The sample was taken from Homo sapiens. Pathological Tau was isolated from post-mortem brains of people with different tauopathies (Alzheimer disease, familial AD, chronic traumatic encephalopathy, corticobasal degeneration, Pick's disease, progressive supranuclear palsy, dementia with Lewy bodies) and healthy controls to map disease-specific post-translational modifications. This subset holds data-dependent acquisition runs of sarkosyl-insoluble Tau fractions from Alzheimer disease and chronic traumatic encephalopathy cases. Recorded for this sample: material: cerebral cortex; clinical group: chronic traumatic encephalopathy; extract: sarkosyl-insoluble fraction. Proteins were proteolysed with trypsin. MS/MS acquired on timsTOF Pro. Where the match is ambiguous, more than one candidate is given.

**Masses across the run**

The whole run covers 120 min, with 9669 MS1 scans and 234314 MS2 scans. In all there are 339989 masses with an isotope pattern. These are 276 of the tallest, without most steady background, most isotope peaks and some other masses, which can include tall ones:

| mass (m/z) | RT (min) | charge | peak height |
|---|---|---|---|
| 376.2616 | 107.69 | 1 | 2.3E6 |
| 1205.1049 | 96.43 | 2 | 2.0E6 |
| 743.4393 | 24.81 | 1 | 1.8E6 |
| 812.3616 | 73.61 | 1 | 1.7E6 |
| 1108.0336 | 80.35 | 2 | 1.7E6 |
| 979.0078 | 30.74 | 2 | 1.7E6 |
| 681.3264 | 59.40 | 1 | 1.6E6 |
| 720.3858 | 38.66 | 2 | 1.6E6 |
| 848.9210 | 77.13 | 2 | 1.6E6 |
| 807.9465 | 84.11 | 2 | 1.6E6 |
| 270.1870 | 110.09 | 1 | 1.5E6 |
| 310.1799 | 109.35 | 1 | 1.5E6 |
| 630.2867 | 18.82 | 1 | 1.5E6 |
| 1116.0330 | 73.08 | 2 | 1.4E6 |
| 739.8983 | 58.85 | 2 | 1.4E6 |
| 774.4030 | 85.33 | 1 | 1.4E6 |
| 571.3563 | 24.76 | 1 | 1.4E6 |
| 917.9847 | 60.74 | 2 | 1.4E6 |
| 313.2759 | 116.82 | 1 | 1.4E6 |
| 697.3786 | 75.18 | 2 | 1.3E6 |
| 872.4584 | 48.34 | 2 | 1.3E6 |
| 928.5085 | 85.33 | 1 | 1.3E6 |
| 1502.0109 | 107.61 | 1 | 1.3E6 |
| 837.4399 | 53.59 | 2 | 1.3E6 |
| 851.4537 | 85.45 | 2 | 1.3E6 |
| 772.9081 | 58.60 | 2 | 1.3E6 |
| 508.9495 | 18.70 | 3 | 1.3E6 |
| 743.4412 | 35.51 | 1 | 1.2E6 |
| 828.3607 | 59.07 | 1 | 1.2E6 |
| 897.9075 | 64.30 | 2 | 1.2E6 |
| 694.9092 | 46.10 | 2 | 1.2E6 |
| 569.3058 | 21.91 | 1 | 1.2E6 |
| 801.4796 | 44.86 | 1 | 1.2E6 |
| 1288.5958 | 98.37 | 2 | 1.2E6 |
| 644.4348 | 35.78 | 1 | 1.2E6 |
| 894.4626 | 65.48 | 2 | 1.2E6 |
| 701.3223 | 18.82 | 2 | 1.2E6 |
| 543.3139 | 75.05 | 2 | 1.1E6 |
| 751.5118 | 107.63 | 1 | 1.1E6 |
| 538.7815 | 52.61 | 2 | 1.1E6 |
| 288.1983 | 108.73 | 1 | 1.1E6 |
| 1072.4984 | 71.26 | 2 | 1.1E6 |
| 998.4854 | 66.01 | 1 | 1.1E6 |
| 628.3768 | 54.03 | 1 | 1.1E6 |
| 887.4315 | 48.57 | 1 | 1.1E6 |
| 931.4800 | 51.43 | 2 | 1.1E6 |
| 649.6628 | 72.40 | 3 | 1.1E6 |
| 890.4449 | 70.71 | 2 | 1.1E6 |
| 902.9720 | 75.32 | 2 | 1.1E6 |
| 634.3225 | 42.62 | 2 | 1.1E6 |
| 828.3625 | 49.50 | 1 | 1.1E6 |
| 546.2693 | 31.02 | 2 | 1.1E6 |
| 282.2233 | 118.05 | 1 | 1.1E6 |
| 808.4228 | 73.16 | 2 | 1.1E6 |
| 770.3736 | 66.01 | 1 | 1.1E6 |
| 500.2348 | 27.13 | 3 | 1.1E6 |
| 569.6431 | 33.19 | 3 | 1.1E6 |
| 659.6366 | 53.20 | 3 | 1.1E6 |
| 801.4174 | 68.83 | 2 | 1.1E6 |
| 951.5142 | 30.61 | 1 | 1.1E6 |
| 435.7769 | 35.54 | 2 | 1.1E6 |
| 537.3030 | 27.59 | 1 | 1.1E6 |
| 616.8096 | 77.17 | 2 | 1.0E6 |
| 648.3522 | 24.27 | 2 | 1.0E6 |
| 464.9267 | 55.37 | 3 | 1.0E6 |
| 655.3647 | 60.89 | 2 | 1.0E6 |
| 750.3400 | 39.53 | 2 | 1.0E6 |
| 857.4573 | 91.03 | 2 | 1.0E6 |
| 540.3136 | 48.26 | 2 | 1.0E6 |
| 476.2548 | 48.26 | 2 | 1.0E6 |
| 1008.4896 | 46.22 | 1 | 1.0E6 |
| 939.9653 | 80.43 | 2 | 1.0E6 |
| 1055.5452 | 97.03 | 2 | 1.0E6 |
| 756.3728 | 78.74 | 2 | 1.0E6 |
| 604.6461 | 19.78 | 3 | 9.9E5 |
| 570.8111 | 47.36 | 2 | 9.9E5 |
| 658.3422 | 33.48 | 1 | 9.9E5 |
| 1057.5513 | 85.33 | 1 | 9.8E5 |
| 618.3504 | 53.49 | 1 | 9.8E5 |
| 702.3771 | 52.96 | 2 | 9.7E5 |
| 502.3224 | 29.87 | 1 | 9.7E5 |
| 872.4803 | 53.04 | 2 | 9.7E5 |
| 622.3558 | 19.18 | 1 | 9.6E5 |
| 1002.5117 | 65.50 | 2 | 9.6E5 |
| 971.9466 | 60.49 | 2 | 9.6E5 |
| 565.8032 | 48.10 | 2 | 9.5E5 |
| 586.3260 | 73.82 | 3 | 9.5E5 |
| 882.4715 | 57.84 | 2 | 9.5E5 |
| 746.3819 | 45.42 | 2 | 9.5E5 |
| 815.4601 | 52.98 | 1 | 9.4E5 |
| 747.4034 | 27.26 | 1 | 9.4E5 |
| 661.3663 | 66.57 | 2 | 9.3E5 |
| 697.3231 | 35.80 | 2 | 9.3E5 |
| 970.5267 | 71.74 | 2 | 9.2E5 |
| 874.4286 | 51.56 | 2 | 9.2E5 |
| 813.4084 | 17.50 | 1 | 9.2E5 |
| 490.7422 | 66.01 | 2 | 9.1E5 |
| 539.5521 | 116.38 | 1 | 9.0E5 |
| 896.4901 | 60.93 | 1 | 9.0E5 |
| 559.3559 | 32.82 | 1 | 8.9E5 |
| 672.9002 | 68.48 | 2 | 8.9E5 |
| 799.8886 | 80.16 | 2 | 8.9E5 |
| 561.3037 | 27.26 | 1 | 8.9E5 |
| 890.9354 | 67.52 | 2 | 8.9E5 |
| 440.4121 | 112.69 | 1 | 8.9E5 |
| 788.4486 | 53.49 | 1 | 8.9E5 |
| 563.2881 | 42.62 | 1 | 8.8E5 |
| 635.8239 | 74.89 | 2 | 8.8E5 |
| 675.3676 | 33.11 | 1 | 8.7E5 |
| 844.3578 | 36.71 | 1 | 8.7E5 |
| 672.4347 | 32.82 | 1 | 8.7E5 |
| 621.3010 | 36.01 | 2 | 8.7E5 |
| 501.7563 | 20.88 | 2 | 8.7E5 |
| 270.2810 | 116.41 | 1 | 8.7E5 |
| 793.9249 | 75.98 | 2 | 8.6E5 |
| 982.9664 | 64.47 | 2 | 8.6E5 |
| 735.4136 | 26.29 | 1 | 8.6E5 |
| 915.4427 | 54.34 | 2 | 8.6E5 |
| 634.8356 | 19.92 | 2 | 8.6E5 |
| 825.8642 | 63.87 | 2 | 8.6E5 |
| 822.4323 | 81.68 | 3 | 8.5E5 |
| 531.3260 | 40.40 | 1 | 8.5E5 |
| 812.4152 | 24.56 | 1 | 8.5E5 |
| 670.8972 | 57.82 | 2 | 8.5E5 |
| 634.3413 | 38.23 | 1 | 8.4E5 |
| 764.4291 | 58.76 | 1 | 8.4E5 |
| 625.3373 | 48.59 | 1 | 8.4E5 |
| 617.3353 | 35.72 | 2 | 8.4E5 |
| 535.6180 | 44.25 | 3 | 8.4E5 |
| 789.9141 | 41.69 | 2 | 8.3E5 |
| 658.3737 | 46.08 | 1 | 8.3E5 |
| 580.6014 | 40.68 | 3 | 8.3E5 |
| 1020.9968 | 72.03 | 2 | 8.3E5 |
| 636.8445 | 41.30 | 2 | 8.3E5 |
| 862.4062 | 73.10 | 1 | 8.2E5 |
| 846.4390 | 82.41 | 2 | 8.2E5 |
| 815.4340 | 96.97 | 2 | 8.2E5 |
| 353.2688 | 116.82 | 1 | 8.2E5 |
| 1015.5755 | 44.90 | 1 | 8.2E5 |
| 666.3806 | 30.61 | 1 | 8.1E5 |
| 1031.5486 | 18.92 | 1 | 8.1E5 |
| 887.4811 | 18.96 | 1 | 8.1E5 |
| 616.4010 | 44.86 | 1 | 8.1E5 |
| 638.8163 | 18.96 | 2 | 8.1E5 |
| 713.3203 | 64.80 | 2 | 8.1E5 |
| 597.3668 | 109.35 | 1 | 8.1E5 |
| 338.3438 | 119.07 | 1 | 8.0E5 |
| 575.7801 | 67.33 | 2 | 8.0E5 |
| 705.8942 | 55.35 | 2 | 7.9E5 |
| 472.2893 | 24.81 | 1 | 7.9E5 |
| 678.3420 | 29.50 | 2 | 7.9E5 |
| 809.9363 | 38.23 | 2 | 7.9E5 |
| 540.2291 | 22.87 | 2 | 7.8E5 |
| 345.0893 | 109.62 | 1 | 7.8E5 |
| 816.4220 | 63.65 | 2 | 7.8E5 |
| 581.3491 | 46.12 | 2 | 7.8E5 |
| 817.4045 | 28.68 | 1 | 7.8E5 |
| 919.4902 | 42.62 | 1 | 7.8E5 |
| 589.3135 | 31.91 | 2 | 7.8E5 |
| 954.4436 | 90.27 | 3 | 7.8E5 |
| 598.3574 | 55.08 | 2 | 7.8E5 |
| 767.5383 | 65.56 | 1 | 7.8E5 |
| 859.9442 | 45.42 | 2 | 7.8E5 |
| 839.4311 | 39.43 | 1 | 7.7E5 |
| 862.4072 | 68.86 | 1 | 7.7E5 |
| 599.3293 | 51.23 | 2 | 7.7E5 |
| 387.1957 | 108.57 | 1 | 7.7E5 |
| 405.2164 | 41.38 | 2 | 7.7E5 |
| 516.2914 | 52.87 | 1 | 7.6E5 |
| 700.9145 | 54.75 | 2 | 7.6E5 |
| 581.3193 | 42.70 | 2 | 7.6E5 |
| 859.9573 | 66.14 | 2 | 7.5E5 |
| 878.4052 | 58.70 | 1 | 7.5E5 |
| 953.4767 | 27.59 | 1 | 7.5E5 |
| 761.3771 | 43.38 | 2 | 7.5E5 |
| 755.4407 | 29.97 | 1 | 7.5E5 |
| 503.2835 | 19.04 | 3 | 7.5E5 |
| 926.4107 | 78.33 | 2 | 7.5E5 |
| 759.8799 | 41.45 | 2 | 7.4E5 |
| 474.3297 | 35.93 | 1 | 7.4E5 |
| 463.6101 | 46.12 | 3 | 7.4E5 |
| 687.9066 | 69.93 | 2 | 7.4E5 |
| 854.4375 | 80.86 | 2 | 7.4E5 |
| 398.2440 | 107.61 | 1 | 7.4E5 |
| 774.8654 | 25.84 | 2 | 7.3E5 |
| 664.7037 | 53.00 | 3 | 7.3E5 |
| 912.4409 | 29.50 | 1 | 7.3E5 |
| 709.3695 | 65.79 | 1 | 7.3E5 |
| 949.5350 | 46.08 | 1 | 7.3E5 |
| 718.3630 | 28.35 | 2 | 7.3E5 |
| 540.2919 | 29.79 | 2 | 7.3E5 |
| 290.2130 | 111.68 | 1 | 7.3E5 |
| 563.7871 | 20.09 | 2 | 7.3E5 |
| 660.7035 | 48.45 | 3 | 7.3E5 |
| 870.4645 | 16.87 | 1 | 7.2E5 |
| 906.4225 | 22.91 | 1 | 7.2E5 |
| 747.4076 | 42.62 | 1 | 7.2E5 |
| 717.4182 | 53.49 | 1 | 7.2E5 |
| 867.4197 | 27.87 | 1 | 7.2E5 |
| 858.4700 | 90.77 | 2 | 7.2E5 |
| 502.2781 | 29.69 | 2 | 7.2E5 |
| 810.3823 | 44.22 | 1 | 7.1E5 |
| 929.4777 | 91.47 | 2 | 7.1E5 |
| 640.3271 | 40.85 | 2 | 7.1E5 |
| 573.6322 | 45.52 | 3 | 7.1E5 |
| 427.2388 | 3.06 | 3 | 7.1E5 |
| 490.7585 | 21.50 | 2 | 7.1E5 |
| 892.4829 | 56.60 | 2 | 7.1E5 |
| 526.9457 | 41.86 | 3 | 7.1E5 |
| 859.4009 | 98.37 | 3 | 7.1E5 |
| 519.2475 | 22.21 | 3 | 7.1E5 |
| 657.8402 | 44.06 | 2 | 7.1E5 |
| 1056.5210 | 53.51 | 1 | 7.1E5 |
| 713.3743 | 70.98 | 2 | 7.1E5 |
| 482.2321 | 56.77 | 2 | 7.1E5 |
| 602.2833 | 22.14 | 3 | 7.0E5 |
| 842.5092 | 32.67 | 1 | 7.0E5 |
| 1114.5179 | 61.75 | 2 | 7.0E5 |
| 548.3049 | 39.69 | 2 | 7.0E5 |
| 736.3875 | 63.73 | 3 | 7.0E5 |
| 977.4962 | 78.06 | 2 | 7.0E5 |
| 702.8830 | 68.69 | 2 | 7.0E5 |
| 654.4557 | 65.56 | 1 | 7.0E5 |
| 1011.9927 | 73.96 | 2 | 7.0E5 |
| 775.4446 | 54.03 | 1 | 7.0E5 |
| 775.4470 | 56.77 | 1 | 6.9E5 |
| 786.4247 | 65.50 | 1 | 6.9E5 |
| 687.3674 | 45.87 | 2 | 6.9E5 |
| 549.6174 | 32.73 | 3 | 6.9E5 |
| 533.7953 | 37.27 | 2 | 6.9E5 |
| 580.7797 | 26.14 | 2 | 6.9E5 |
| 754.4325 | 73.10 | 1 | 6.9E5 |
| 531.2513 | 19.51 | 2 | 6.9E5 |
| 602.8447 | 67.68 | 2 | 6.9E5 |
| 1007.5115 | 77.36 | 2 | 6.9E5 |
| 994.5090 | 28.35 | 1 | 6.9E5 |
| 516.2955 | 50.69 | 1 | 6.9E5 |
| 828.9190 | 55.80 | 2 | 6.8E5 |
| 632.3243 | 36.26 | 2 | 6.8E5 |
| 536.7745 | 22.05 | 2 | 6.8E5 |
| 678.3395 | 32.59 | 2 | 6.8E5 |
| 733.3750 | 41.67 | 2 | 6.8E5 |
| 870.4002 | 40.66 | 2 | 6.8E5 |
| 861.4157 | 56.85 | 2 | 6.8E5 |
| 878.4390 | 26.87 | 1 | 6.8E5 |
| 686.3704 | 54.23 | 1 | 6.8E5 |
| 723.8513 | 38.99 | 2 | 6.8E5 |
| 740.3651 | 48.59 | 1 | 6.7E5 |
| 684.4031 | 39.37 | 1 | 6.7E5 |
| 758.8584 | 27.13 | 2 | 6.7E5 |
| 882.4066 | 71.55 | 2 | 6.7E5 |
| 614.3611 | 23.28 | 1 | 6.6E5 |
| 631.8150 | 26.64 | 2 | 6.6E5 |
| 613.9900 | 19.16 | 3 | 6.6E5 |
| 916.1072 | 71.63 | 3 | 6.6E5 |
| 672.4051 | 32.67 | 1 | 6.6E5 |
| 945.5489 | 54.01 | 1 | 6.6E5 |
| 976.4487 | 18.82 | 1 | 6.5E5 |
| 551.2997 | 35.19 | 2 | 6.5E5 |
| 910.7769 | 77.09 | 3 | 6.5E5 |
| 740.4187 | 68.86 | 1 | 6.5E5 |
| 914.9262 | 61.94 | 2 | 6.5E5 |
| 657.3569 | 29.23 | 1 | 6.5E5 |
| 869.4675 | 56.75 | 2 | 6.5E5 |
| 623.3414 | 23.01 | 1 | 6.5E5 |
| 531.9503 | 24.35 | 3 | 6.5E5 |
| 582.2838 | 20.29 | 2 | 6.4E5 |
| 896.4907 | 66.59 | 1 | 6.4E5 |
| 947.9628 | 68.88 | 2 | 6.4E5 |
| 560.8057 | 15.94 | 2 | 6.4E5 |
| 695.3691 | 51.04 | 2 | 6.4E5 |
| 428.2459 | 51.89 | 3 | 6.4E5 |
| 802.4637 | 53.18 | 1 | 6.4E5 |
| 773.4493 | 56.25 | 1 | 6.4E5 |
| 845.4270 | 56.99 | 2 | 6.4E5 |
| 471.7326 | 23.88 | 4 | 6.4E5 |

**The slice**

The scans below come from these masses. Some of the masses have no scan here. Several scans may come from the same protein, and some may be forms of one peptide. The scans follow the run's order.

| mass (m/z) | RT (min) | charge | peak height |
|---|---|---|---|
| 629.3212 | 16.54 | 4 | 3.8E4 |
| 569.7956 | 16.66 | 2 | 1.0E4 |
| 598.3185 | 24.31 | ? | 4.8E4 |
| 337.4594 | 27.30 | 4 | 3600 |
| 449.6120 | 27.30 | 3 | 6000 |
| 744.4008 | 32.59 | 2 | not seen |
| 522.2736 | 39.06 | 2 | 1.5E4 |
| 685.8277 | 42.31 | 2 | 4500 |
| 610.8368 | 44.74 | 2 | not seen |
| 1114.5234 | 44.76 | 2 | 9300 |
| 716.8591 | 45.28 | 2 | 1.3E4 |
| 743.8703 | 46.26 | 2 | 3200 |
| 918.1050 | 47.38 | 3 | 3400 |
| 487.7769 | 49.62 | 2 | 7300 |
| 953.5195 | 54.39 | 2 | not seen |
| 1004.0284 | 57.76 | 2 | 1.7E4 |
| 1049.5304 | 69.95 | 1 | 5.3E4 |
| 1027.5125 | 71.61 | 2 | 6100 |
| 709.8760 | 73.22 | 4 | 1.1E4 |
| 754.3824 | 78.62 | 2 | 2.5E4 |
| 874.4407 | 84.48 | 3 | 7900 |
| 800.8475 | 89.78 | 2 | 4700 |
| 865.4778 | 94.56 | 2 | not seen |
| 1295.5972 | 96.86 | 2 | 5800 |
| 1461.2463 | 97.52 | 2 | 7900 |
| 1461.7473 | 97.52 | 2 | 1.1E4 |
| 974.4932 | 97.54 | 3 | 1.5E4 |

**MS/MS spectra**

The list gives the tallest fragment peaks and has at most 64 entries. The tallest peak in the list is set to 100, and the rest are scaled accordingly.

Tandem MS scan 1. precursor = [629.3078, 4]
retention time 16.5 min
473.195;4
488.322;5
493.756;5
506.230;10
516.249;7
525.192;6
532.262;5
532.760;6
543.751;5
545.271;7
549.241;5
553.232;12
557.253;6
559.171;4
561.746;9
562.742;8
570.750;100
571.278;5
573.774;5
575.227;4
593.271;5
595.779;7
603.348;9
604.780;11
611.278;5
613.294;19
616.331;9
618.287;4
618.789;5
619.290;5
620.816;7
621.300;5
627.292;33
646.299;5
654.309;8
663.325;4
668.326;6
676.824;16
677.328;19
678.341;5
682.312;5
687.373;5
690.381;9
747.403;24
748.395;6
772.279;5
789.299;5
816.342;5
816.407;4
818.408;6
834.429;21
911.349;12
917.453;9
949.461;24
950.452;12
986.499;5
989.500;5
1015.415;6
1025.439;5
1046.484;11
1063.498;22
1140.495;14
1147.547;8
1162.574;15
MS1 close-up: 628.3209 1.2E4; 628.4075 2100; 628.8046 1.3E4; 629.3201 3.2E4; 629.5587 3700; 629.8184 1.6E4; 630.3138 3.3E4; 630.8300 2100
Shortlist:
- TKDEHAQSNEIVVNDSGSDNVKK (0.99)
Fragment annotation: 488.322 = y4; 506.230 = b9++; 532.262 = y10++; 561.746 = b10-H2O++; 570.750 = b10++; 593.271 = b5-H2O; 603.348 = y5; 611.278 = b5; 618.287 = b11-H2O++; 618.789 = b11-NH3++; 619.290 = b11-NH3++ 13C; 627.292 = b11++; 676.824 = b12++; 677.328 = b12++ 13C; 682.312 = b6; 690.381 = y6; 747.403 = y7; 834.429 = y8; 949.461 = y9; 1046.484 = y10-NH3; 1063.498 = y10; 1140.495 = b10; 1162.574 = y11

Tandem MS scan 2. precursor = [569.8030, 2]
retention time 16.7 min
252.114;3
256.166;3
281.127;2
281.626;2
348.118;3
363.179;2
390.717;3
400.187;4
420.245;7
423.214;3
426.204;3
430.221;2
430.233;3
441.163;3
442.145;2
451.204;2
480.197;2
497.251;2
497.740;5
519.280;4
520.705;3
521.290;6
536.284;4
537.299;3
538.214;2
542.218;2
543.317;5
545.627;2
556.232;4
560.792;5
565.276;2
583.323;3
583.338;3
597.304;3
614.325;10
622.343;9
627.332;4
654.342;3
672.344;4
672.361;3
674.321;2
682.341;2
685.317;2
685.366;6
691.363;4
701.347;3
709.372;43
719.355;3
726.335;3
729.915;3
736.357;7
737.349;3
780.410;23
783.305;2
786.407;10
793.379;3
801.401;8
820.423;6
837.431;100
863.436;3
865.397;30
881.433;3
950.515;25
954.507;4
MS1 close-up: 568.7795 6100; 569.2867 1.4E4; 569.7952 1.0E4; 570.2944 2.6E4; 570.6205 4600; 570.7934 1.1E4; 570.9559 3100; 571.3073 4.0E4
Shortlist:
- STLGASTTSSVK (0.99)
Fragment annotation: 420.245 = y4; 430.233 = b5; 521.290 = y5; 560.792 = parent-H2O++; 622.343 = y6; 691.363 = y7-H2O; 701.347 = b8-H2O; 709.372 = y7; 719.355 = b8; 780.410 = y8; 837.431 = y9; 950.515 = y10

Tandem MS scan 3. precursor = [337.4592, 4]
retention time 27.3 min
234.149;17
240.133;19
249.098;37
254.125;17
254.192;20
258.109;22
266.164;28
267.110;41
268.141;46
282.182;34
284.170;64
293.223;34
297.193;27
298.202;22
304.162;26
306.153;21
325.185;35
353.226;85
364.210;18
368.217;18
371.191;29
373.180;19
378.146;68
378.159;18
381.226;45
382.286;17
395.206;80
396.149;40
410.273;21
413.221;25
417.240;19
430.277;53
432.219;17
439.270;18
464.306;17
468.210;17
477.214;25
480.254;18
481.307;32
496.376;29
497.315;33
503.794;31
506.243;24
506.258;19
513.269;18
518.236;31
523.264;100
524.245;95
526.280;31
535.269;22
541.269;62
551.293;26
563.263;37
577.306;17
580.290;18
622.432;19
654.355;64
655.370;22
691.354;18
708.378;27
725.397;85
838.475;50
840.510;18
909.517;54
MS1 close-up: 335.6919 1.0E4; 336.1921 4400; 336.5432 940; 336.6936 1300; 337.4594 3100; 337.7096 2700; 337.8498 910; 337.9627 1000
Shortlist:
- VLKPAIALQEHK (0.99)
Fragment annotation: 266.164 = y2-H2O; 282.182 = PAI internal; 284.170 = y2; 297.193 = KPA internal; 371.191 = LQE internal; 395.206 = y3-H2O; 413.221 = y3; 503.794 = y9++; 523.264 = y4-H2O; 524.245 = y4-NH3; 541.269 = y4; 622.432 = b6; 654.355 = y5; 708.378 = y6-NH3; 725.397 = y6; 838.475 = y7; 909.517 = y8

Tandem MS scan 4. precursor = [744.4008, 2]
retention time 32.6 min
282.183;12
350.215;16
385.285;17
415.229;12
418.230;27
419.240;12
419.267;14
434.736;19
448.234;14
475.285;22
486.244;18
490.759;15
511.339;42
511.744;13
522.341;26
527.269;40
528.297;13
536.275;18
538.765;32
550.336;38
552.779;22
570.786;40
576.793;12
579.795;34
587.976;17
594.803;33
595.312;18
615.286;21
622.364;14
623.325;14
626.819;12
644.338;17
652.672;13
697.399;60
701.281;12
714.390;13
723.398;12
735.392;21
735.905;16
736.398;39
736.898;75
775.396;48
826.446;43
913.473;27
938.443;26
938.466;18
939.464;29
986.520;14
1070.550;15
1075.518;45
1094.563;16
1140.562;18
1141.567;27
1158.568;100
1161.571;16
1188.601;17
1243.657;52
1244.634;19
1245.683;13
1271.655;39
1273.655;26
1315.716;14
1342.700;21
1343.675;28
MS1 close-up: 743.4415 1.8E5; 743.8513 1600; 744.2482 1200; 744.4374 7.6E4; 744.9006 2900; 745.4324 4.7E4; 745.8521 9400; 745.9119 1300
Shortlist:
- VTVLHYSGNVSSPK (0.99)
Fragment annotation: 282.183 = b3-H2O; 418.230 = y4; 522.341 = a5; 527.269 = b10-NH3++; 550.336 = b5; 570.786 = b11-NH3++; 594.803 = y11++; 644.338 = y12++; 735.392 = parent-H2O++; 775.396 = y8; 938.466 = y9; 1075.518 = y10; 1140.562 = b11-NH3; 1188.601 = y11; 1244.634 = b12

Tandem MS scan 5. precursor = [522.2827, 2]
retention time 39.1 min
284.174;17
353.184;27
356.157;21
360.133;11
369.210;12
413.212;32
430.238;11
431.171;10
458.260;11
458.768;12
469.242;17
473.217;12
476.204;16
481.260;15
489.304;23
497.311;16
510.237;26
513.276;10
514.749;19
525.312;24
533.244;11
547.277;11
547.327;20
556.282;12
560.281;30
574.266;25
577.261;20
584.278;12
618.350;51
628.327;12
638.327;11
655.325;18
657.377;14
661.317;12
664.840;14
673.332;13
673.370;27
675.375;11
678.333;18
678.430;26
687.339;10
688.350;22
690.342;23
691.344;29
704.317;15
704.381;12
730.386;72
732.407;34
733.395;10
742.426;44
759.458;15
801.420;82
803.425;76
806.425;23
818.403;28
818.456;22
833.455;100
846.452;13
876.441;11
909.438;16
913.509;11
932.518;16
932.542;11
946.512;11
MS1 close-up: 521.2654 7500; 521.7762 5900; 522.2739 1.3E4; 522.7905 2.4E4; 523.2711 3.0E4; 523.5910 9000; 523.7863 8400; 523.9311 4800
Shortlist:
- ELAGLFEHK (0.99)
Fragment annotation: 284.174 = y2; 353.184 = b4-H2O; 413.212 = y3; 513.276 = parent-H2O++; 560.281 = y4; 673.370 = y5; 730.386 = y6; 801.420 = y7

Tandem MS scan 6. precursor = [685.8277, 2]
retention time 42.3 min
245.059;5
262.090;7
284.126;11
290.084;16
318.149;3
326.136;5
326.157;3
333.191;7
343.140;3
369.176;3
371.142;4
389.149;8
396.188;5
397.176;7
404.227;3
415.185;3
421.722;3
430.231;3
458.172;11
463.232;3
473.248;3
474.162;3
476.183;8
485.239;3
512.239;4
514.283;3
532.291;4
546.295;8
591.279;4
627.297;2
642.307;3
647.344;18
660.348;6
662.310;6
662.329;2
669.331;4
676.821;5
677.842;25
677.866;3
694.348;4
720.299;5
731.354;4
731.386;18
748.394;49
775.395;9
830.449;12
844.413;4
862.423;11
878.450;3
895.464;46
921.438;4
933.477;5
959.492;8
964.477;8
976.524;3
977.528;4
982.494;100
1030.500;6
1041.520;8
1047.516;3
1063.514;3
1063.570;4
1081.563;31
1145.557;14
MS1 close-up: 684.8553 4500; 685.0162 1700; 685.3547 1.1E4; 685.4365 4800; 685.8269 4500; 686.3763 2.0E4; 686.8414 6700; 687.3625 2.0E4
Shortlist:
- DC[Propionamide]VSFTTNVSAR (0.99)
Fragment annotation: 262.090 = a2; 290.084 = b2; 333.191 = y3; 371.142 = b3-H2O; 389.149 = b3; 458.172 = b4-H2O; 476.183 = b4; 546.295 = y5; 647.344 = y6; 676.821 = parent-H2O++; 731.354 = y7-NH3; 748.394 = y7; 878.450 = y8-NH3; 895.464 = y8; 964.477 = y9-H2O; 982.494 = y9; 1063.570 = y10-H2O; 1081.563 = y10

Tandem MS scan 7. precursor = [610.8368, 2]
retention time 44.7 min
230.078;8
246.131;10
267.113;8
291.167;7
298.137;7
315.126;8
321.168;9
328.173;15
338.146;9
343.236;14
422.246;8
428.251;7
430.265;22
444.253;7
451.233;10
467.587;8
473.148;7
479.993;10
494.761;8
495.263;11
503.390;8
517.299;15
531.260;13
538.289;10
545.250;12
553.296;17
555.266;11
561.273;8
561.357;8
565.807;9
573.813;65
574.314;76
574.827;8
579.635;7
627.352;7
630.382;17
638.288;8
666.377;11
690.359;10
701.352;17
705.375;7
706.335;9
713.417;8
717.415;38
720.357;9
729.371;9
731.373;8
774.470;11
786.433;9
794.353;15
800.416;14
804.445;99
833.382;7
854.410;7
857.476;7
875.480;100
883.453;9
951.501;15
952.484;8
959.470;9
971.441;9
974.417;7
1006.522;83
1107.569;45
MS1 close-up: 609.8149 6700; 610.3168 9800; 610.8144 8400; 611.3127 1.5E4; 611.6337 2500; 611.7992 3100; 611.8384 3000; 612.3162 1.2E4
Shortlist:
- ITMASSLSSPVK (0.99)
Fragment annotation: 343.236 = y3; 430.265 = y4; 494.761 = y10-H2O++; 517.299 = y5; 630.382 = y6; 717.415 = y7; 786.433 = y8-H2O; 804.445 = y8; 857.476 = y9-H2O; 875.480 = y9; 1006.522 = y10; 1107.569 = y11

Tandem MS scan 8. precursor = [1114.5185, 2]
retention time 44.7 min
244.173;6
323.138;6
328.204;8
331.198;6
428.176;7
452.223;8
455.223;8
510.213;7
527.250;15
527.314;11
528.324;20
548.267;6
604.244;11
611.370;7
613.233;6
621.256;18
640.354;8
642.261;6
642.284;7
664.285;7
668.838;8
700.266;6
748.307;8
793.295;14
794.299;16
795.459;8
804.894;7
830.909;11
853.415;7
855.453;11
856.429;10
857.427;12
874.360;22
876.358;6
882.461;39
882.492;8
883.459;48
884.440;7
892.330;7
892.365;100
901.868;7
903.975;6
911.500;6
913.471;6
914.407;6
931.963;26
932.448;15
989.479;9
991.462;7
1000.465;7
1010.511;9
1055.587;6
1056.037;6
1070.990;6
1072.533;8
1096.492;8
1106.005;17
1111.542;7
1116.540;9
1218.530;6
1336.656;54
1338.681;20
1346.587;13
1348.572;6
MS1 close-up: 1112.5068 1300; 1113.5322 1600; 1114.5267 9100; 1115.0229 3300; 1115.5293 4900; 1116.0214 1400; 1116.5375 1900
Shortlist:
- SYDPSAGDVPQTQPEEPVSPK (0.99)
Fragment annotation: 331.198 = y3; 428.176 = PSAGD internal; 455.223 = PQTQ internal; 527.314 = y5; 621.256 = b6; 668.838 = y12++; 793.295 = b8; 830.909 = y16-H2O++; 874.360 = b9-H2O; 882.461 = y8; 892.365 = b9; 931.963 = y18++; 989.479 = y19++; 1010.511 = y9; 1070.990 = y20++; 1106.005 = parent-NH3++; 1111.542 = y10; 1218.530 = b12; 1336.656 = y12; 1346.587 = b13

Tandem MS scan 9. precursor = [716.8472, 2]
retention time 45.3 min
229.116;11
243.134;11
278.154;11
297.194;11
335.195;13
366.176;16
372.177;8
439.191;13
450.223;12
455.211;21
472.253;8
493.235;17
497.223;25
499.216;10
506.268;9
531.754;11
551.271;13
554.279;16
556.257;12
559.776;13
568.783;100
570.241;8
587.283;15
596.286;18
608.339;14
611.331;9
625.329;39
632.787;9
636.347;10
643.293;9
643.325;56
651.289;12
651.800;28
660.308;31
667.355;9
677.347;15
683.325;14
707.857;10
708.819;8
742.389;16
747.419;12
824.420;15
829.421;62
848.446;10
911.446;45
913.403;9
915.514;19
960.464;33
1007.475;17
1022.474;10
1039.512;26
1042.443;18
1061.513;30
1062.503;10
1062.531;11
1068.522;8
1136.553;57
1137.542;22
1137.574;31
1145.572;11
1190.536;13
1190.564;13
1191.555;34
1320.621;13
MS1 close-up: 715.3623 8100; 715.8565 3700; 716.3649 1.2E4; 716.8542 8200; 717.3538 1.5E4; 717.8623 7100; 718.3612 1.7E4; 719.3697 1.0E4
Shortlist:
- IEETMSVHDIMK (0.99)
Fragment annotation: 243.134 = b2; 278.154 = y2; 366.176 = HDI internal; 372.177 = b3; 439.191 = SVHD internal; 455.211 = b4-H2O; 506.268 = y4; 643.325 = y5; 651.289 = y11-H2O++; 651.800 = y11-NH3++; 660.308 = y11++; 742.389 = y6; 829.421 = y7; 960.464 = y8; 1042.443 = b9; 1061.513 = y9; 1137.542 = b10-H2O; 1190.564 = y10

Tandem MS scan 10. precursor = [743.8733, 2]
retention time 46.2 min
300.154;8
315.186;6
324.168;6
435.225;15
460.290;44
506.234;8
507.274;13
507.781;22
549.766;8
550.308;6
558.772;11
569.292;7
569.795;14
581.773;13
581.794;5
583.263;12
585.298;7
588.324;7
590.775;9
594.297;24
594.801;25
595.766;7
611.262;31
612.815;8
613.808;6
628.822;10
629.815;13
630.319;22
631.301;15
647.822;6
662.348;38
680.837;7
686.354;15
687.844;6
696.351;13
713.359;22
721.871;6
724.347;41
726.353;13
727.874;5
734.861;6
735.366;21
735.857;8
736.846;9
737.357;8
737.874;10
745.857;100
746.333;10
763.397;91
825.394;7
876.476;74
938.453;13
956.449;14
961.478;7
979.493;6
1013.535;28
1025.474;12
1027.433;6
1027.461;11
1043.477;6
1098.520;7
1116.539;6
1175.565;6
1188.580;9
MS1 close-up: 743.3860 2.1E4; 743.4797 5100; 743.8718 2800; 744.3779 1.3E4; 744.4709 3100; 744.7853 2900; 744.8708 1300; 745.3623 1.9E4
Shortlist:
- DLAC[Propionamide]HITSDLATR (0.99)
Fragment annotation: 300.154 = b3; 460.290 = y4; 507.274 = y9++; 583.263 = a5; 594.297 = y10++; 594.801 = y10++ 13C; 611.262 = b5; 629.815 = y11++; 662.348 = y6; 686.354 = y12++; 696.351 = a6; 724.347 = b6; 734.861 = parent-H2O++; 763.397 = y7; 825.394 = b7; 876.476 = y8; 1013.535 = y9; 1027.461 = b9

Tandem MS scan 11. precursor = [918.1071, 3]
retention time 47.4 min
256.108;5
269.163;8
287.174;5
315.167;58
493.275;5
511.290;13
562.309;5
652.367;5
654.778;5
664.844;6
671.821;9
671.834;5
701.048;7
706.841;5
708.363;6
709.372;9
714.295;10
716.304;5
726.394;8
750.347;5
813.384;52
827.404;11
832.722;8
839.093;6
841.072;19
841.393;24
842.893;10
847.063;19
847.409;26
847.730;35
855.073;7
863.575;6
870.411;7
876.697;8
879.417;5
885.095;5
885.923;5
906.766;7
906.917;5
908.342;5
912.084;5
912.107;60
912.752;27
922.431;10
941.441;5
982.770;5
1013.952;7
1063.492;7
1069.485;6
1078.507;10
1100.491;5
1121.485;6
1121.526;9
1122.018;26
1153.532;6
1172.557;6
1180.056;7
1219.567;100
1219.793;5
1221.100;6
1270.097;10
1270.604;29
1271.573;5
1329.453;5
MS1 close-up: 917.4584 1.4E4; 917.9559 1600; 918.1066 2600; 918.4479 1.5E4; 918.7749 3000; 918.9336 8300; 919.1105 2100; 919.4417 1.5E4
Shortlist:
- VNTPVSQEEDSRPSSAQLISDDSYK (0.90)
Fragment annotation: 287.174 = a3; 315.167 = b3; 493.275 = b5-H2O; 511.290 = b5; 671.821 = b12++; 708.363 = b7-H2O; 714.295 = y6; 813.384 = y22+++; 827.404 = y15++; 842.893 = b16++; 847.063 = y23+++; 906.917 = b17++; 912.107 = parent-H2O+++; 1013.952 = y18++; 1069.485 = y19-NH3++; 1121.526 = y20++; 1219.567 = y22++; 1270.097 = y23++; 1270.604 = y23++ 13C

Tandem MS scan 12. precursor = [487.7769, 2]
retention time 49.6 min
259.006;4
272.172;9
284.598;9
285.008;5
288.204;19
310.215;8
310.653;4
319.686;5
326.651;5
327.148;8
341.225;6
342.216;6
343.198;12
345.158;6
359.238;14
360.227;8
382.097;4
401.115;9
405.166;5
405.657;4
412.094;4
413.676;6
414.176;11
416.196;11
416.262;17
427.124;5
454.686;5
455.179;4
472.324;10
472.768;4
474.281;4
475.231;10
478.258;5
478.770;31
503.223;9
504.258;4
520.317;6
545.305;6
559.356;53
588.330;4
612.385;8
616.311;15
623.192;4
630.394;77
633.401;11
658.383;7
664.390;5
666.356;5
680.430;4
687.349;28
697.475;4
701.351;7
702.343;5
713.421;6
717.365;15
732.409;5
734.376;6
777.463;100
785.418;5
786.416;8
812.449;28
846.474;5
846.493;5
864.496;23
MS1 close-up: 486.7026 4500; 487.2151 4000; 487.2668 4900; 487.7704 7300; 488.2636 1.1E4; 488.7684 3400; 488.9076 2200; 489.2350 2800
Shortlist:
- QS[Dehydrated]FASLALR (0.70)
Fragment annotation: 288.204 = y2; 327.148 = b3-H2O; 342.216 = y3-NH3; 343.198 = ASLA internal; 345.158 = b3; 359.238 = y3; 416.196 = b4; 472.324 = y4; 475.231 = a5; 478.770 = parent-H2O++; 503.223 = b5; 559.356 = y5; 612.385 = y6-H2O; 616.311 = b6; 630.394 = y6; 687.349 = b7; 777.463 = y7; 846.474 = y8

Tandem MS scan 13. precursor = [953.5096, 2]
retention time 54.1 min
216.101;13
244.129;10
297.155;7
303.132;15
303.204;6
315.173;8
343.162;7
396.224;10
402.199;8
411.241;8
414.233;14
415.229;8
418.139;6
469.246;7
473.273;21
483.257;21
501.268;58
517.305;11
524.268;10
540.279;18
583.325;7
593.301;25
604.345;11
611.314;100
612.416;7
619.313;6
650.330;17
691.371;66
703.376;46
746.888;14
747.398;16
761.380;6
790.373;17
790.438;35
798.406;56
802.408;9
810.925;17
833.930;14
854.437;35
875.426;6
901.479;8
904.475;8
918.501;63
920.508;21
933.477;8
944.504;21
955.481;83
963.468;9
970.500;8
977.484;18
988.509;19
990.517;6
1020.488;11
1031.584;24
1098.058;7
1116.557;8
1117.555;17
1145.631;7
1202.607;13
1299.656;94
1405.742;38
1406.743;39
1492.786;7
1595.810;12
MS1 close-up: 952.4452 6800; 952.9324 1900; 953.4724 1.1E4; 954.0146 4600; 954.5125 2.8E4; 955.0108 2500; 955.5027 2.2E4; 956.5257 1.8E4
Shortlist:
- VVSQSPYNIQVSSGTLAR (0.99)
Fragment annotation: 303.132 = SQS internal; 396.224 = b4-H2O; 402.199 = VSQS internal; 414.233 = b4; 473.273 = a5; 483.257 = b5-H2O; 501.268 = b5; 517.305 = y5; 604.345 = y6; 691.371 = y7; 703.376 = y13++; 746.888 = y14++; 761.380 = b7; 790.438 = y8; 802.408 = y15-NH3++; 810.925 = y15++; 854.437 = y16++; 875.426 = b8; 901.479 = y9-NH3; 918.501 = y9; 944.504 = parent-H2O++; 970.500 = b9-H2O; 988.509 = b9; 1031.584 = y10; 1116.557 = b10; 1145.631 = y11; 1405.742 = y13; 1406.743 = y13 13C; 1492.786 = y14

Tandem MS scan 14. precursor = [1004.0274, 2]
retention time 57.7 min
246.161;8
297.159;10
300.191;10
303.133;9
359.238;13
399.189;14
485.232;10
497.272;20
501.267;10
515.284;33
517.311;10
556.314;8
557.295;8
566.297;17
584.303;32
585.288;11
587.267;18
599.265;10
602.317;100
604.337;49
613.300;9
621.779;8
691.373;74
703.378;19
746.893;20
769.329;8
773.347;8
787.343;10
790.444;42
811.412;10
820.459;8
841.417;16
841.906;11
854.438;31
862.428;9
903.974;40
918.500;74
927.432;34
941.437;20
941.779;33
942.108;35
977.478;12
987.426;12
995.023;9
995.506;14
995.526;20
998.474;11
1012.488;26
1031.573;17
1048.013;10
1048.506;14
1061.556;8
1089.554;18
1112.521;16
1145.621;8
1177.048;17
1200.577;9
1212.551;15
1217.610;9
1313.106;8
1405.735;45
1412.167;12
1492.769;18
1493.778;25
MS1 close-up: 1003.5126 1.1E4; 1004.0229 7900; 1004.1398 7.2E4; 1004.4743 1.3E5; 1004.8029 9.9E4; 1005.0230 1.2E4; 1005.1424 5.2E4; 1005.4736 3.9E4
Compared with scan 13, the neutral mass is about 101.04 Da heavier. Recurring here: that scan's y9, y10, y11, y13, y13++, y14, y14++ and y16++. Moved by the same mass: that scan's b5 to 602.317 (b6 here), b7 to 862.428 (b8 here), b9 to 1089.554 (b10 here), b10 to 1217.610 (b11 here).
Shortlist:
- TVVSQSPYNIQVSSGTLAR (0.99)
Fragment annotation: 246.161 = y2; 300.191 = b3; 359.238 = y3; 497.272 = b5-H2O; 515.284 = b5; 517.311 = y5; 584.303 = b6-H2O; 585.288 = b6-NH3; 602.317 = b6; 604.337 = y6; 691.373 = y7; 703.378 = y13++; 746.893 = y14++; 790.444 = y8; 854.438 = y16++; 862.428 = b8; 903.974 = y17++; 918.500 = y9; 995.023 = parent-H2O++; 995.506 = parent-NH3++; 995.526 = parent-H2O++ 13C; 1031.573 = y10; 1061.556 = a10; 1089.554 = b10; 1145.621 = y11; 1200.577 = b11-NH3; 1217.610 = b11; 1405.735 = y13; 1492.769 = y14; 1493.778 = y14 13C

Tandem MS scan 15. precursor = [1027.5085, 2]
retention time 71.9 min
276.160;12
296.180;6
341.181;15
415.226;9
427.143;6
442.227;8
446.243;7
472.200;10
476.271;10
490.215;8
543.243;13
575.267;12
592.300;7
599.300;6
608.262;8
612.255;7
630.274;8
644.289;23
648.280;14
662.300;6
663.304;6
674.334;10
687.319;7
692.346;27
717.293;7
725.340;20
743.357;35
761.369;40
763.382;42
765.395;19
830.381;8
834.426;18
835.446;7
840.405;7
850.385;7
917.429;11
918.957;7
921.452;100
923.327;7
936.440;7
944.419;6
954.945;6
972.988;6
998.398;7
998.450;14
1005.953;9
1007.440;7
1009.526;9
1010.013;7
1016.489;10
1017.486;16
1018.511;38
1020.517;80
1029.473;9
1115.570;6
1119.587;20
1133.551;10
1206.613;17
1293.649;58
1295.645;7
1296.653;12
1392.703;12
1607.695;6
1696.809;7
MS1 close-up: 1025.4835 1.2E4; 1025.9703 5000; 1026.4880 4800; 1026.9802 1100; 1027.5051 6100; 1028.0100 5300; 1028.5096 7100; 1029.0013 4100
Shortlist:
- ISSATN[Deamidated]SVSSVVSAATDTVEK (0.99)
Fragment annotation: 276.160 = y2; 341.181 = b4-H2O; 442.227 = b5-H2O; 476.271 = y4; 575.267 = b6; 644.289 = b7-H2O; 662.300 = b7; 674.334 = y6-H2O; 692.346 = y6; 743.357 = b8-H2O; 761.369 = b8; 763.382 = y7; 830.381 = b9-H2O; 834.426 = y8; 917.429 = b10-H2O; 921.452 = y9; 1016.489 = b11-H2O; 1017.486 = b11-NH3; 1018.511 = parent-H2O++; 1020.517 = y10; 1115.570 = b12-H2O; 1119.587 = y11; 1133.551 = b12; 1206.613 = y12; 1293.649 = y13; 1392.703 = y14

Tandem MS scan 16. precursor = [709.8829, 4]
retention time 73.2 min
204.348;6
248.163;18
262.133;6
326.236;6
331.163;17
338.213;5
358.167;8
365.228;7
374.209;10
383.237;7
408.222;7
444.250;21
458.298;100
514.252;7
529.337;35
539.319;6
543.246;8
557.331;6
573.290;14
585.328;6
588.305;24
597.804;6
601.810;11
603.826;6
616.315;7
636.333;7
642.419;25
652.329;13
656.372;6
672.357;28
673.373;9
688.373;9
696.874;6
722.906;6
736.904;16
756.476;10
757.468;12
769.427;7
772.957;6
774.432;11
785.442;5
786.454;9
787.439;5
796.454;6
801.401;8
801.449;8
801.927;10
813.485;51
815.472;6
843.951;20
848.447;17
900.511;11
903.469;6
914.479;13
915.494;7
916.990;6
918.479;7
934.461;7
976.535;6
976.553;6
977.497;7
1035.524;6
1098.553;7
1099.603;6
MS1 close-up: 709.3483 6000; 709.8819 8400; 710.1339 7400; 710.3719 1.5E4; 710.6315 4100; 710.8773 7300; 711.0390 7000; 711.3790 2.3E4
Shortlist:
- SKDIEVLEGKPIYVDC[Propionamide]YGNLAPLTK (0.99)
Fragment annotation: 248.163 = y2; 331.163 = b3; 374.209 = PIY internal; 444.250 = b4; 458.298 = y4; 529.337 = y5; 573.290 = b5; 588.305 = PIYVD internal; 642.419 = y6; 672.357 = b6; 736.904 = b13++; 785.442 = b7; 796.454 = y8-NH3; 813.485 = y8; 843.951 = b15++; 914.479 = b8; 976.553 = y9; 1099.603 = b10

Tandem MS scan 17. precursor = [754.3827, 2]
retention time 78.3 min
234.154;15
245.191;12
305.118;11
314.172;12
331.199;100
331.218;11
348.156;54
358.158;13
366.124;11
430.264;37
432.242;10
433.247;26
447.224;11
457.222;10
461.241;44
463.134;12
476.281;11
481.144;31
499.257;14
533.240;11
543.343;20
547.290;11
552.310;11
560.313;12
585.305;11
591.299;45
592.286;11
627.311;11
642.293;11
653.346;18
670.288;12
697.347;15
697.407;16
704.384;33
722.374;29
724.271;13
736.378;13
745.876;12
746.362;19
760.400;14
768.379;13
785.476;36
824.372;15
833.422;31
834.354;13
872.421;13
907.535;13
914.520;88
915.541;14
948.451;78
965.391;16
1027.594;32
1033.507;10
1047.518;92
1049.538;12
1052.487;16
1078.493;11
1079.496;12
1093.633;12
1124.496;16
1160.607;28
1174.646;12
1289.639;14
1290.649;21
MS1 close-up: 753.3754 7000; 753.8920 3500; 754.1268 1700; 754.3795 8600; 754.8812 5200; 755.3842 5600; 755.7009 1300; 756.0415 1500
Shortlist:
- DSMM[Oxidation]IEELLVPSK (0.95)
Fragment annotation: 314.172 = y3-NH3; 331.199 = y3; 430.264 = y4; 463.134 = b4-H2O; 481.144 = b4; 543.343 = y5; 653.346 = y11++; 722.374 = parent-CH4SO++; 785.476 = y7; 914.520 = y8; 965.391 = b8; 1027.594 = y9; 1078.493 = b9; 1079.496 = b9 13C; 1174.646 = y10
Likely also present: FAELVDELDLTDK, charge 2, m/z 754.38; its peaks: 348.156 = b3; 461.241 = b4; 591.299 = y5; 704.384 = y6; 833.422 = y7; 948.451 = y8; 1047.518 = y9; 1160.607 = y10

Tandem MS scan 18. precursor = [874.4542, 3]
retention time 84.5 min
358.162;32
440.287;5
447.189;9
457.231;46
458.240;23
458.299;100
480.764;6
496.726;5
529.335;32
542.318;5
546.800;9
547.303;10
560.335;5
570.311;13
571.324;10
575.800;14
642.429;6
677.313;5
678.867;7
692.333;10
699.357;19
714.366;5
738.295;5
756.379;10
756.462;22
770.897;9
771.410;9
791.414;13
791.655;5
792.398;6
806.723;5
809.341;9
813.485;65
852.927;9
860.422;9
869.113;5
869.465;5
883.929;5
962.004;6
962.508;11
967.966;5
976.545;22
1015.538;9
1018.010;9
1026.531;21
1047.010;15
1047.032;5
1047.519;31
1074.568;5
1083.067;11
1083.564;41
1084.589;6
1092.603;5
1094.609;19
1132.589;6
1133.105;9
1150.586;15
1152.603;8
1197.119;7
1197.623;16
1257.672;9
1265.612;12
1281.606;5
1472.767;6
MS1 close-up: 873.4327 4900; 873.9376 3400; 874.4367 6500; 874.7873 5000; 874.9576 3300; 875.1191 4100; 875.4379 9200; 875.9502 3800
Against scan 16, the neutral mass is about 215.16 Da lighter. Shared peaks include that scan's y4, y5, y6, y8 and y9.
Shortlist:
- DIEVLEGKPIYVDC[Propionamide]YGNLAPLTK (0.99)
Fragment annotation: 358.162 = b3; 440.287 = y4-H2O; 457.231 = b4; 458.299 = y4; 529.335 = y5; 542.318 = a5; 570.311 = b5; 575.800 = y10++; 642.429 = y6; 678.867 = b12++; 699.357 = b6; 756.379 = b7; 756.462 = y7; 813.485 = y8; 962.004 = y17++; 962.508 = y17++ 13C; 976.545 = y9; 1018.010 = y18-NH3++; 1026.531 = y18++; 1047.010 = b18++; 1047.519 = b18++ 13C; 1074.568 = y19-NH3++; 1083.067 = y19++; 1094.609 = b10; 1132.589 = y20++; 1150.586 = y10; 1197.119 = y21++; 1197.623 = y21++ 13C; 1257.672 = b11; 1265.612 = y11

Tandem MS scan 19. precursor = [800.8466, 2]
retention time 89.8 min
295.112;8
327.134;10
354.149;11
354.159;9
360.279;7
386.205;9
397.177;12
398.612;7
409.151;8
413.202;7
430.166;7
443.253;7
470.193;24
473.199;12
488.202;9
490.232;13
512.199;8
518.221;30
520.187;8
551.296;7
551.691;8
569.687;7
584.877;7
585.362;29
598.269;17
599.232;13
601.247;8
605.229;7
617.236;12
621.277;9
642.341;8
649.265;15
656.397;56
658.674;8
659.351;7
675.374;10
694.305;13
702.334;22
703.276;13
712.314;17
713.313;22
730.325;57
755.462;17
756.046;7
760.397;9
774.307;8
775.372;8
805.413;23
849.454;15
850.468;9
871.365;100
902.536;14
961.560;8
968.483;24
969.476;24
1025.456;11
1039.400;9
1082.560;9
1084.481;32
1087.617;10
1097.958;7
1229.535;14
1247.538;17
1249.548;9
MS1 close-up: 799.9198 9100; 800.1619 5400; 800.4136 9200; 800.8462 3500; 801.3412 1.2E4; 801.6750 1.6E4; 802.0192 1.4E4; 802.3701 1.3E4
Shortlist:
- ELGDDSLPAEGYMGF (0.90)
Fragment annotation: 354.149 = y3; 397.177 = b4-H2O; 409.151 = GYMG internal; 413.202 = DSLP internal; 512.199 = b5-H2O; 518.221 = PAEGY internal; 599.232 = b6-H2O; 617.236 = b6; 649.265 = PAEGYM internal; 702.334 = a7; 703.276 = y6; 712.314 = b7-H2O; 730.325 = b7; 774.307 = y7; 871.365 = y8; 1084.481 = b11; 1229.535 = b12-H2O; 1247.538 = b12

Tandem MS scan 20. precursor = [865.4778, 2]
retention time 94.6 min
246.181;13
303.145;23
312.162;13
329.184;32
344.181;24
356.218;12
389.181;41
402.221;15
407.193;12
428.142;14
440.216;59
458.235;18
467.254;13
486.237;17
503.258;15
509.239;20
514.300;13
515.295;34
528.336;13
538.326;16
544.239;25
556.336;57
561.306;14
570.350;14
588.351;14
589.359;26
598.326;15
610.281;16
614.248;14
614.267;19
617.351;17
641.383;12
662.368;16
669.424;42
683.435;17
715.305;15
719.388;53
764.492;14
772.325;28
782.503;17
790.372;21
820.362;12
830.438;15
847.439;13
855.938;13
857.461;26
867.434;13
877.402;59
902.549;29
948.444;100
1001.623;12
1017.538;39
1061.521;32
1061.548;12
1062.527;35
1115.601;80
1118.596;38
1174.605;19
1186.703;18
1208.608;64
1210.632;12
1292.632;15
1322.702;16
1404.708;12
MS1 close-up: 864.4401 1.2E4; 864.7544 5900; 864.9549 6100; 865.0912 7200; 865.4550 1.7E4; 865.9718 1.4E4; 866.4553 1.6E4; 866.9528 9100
Shortlist:
- VLLTELLASNDEWVK (0.99)
Fragment annotation: 246.181 = y2; 344.181 = LTE internal; 356.218 = ELL internal; 528.336 = a5; 538.326 = b5-H2O; 556.336 = b5; 561.306 = y4; 669.424 = b6; 764.492 = b7-H2O; 782.503 = b7; 790.372 = y6; 877.402 = y7; 948.444 = y8; 1061.521 = y9; 1062.527 = y9 13C; 1174.605 = y10; 1404.708 = y12

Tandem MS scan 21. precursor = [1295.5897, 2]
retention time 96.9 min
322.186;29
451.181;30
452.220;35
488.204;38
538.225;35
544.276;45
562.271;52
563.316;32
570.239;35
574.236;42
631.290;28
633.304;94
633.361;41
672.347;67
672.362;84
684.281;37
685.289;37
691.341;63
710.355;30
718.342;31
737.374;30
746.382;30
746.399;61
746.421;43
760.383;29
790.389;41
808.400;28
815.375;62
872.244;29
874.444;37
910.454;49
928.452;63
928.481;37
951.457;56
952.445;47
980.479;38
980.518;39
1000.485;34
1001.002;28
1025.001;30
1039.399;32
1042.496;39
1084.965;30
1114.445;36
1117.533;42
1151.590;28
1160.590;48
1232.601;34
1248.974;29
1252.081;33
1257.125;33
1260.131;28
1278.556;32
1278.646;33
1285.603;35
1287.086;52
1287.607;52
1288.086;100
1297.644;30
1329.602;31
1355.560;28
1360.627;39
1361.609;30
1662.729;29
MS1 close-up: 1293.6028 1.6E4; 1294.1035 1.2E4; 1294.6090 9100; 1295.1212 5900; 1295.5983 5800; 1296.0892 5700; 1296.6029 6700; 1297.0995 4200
Shortlist:
- NEDLTELLNGMDEELDSPEELGK (0.60)
Fragment annotation: 672.362 = y6; 684.281 = b6-H2O; 815.375 = b7; 910.454 = b8-H2O; 928.452 = b8; 1042.496 = b9; 1287.086 = parent-NH3++; 1360.627 = y12; 1662.729 = y15

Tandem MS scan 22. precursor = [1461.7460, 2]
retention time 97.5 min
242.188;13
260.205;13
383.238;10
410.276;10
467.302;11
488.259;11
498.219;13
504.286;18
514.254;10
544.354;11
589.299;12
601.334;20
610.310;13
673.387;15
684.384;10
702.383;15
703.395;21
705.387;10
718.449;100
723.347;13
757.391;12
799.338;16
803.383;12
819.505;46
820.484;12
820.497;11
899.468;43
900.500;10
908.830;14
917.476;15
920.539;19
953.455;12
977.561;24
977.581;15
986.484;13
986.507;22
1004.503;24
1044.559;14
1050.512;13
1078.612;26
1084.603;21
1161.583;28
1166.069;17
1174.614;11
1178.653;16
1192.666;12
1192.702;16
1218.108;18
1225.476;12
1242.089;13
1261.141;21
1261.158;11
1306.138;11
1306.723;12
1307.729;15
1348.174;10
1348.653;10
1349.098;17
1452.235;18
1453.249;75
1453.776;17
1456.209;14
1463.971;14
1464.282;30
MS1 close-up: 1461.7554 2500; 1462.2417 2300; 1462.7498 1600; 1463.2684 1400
Shortlist:
- LLC[Propionamide]SITGGTSPAQ[Deamidated]WEDITGTTPLTFIK (0.55)
- LLC[Propionamide]SITGGTSPAQWEDITGTTPLTFIK as its M+1 isotope (0.30)
Deamidation and a 13C precursor both add about 1 Da.
Fragment annotation (top candidate): 242.188 = y2-H2O; 488.259 = b4; 601.334 = b5; 684.384 = b6-H2O; 702.383 = b6; 718.449 = y6; 819.505 = y7; 899.468 = b9-H2O; 917.476 = b9; 920.539 = y8; 977.561 = y9; 986.507 = b10-H2O; 1004.503 = b10; 1078.612 = y10; 1161.583 = y22++; 1218.108 = y23++; 1306.723 = y12; 1307.729 = y12 13C; 1348.653 = y25++; 1453.249 = parent-NH3++

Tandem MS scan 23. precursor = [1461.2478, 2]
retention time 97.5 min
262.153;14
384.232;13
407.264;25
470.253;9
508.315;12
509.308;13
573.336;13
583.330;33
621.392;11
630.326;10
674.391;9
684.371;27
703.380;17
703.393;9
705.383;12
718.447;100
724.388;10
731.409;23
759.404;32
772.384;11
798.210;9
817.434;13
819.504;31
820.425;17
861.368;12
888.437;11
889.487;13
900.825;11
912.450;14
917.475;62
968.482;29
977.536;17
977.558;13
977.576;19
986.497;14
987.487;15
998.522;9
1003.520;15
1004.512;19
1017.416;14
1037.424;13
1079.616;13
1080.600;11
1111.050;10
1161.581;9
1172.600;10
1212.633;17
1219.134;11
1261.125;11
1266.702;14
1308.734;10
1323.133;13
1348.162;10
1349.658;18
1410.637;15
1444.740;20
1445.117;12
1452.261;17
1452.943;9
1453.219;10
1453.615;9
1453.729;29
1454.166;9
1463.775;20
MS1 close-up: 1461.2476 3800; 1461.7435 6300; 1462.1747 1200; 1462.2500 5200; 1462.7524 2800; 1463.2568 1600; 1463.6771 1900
Shortlist:
- LLC[Propionamide]SITGGTSPAQWEDITGTTPLTFIK (0.90)
Fragment annotation: 407.264 = y3; 508.315 = y4; 583.330 = b5-H2O; 621.392 = y5; 684.371 = b6-H2O; 718.447 = y6; 731.409 = a7; 759.404 = b7; 819.504 = y7; 917.475 = b9; 977.558 = y9; 986.497 = b10-H2O; 1004.512 = b10; 1172.600 = b12; 1261.125 = y24++; 1348.162 = y25++; 1452.261 = parent-H2O++

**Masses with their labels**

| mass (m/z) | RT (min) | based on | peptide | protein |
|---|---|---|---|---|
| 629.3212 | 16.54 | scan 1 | TKDEHAQSNEIVVNDSGSDNVKK | ANK3 |
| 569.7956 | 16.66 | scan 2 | STLGASTTSSVK | ANK3 |
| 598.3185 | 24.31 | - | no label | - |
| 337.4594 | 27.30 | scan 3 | VLKPAIALQEHK | ANK3 |
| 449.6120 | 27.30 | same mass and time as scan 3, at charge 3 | VLKPAIALQEHK | ANK3 |
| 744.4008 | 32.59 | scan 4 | VTVLHYSGNVSSPK | ANK3 |
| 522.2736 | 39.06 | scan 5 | ELAGLFEHK | ANK3 |
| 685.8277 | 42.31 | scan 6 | DC[Propionamide]VSFTTNVSAR | ANK3 |
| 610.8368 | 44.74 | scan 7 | ITMASSLSSPVK | ANK3 |
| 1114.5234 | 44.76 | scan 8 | SYDPSAGDVPQTQPEEPVSPK | ANK3 |
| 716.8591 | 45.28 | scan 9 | IEETMSVHDIMK | ANK3 |
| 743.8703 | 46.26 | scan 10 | DLAC[Propionamide]HITSDLATR | ANK3 |
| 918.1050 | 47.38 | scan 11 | VNTPVSQEEDSRPSSAQLISDDSYK | ANK3 |
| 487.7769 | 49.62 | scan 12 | QS[Dehydrated]FASLALR (uncertain) | ANK3, if the peptide is right |
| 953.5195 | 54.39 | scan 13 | VVSQSPYNIQVSSGTLAR | ANK3 |
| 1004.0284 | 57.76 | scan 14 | TVVSQSPYNIQVSSGTLAR | ANK3 |
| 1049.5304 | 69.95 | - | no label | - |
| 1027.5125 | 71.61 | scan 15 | ISSATN[Deamidated]SVSSVVSAATDTVEK | ANK3 |
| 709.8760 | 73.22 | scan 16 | SKDIEVLEGKPIYVDC[Propionamide]YGNLAPLTK | ANK3 |
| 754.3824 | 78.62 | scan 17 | DSMM[Oxidation]IEELLVPSK | ANK3 |
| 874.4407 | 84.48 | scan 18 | DIEVLEGKPIYVDC[Propionamide]YGNLAPLTK | ANK3 |
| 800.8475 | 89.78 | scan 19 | ELGDDSLPAEGYMGF | ANK3 |
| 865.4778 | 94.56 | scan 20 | VLLTELLASNDEWVK | ANK3 |
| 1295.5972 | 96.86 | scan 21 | NEDLTELLNGMDEELDSPEELGK (uncertain) | ANK3, if the peptide is right |
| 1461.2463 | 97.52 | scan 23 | LLC[Propionamide]SITGGTSPAQWEDITGTTPLTFIK | ANK3 |
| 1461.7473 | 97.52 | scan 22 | LLC[Propionamide]SITGGTSPAQ[Deamidated]WEDITGTTPLTFIK (uncertain) | ANK3 |
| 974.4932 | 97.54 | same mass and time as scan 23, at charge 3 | LLC[Propionamide]SITGGTSPAQWEDITGTTPLTFIK | ANK3 |

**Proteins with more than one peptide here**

- Scans 1, 2, 3, 4, 5, 6, 7, 8, 9, 10, 11, 13, 14, 15, 16, 17, 18, 19, 20, 22 and 23: 20 peptides of Ankyrin-3 (ANK3, Q12955). These scans cover residues 891-905, 933-945, 1244-1282, 1354-1378, 1551-1562, 1583-1601, 1694-1705, 1745-1765, 2067-2078, 2175-2195, 2267-2278, 2289-2297, 2412-2436, 2539-2552, 2634-2648, 2789-2811 and 2832-2844 of its 4377 residues. Scans 12 and 21 may belong here too.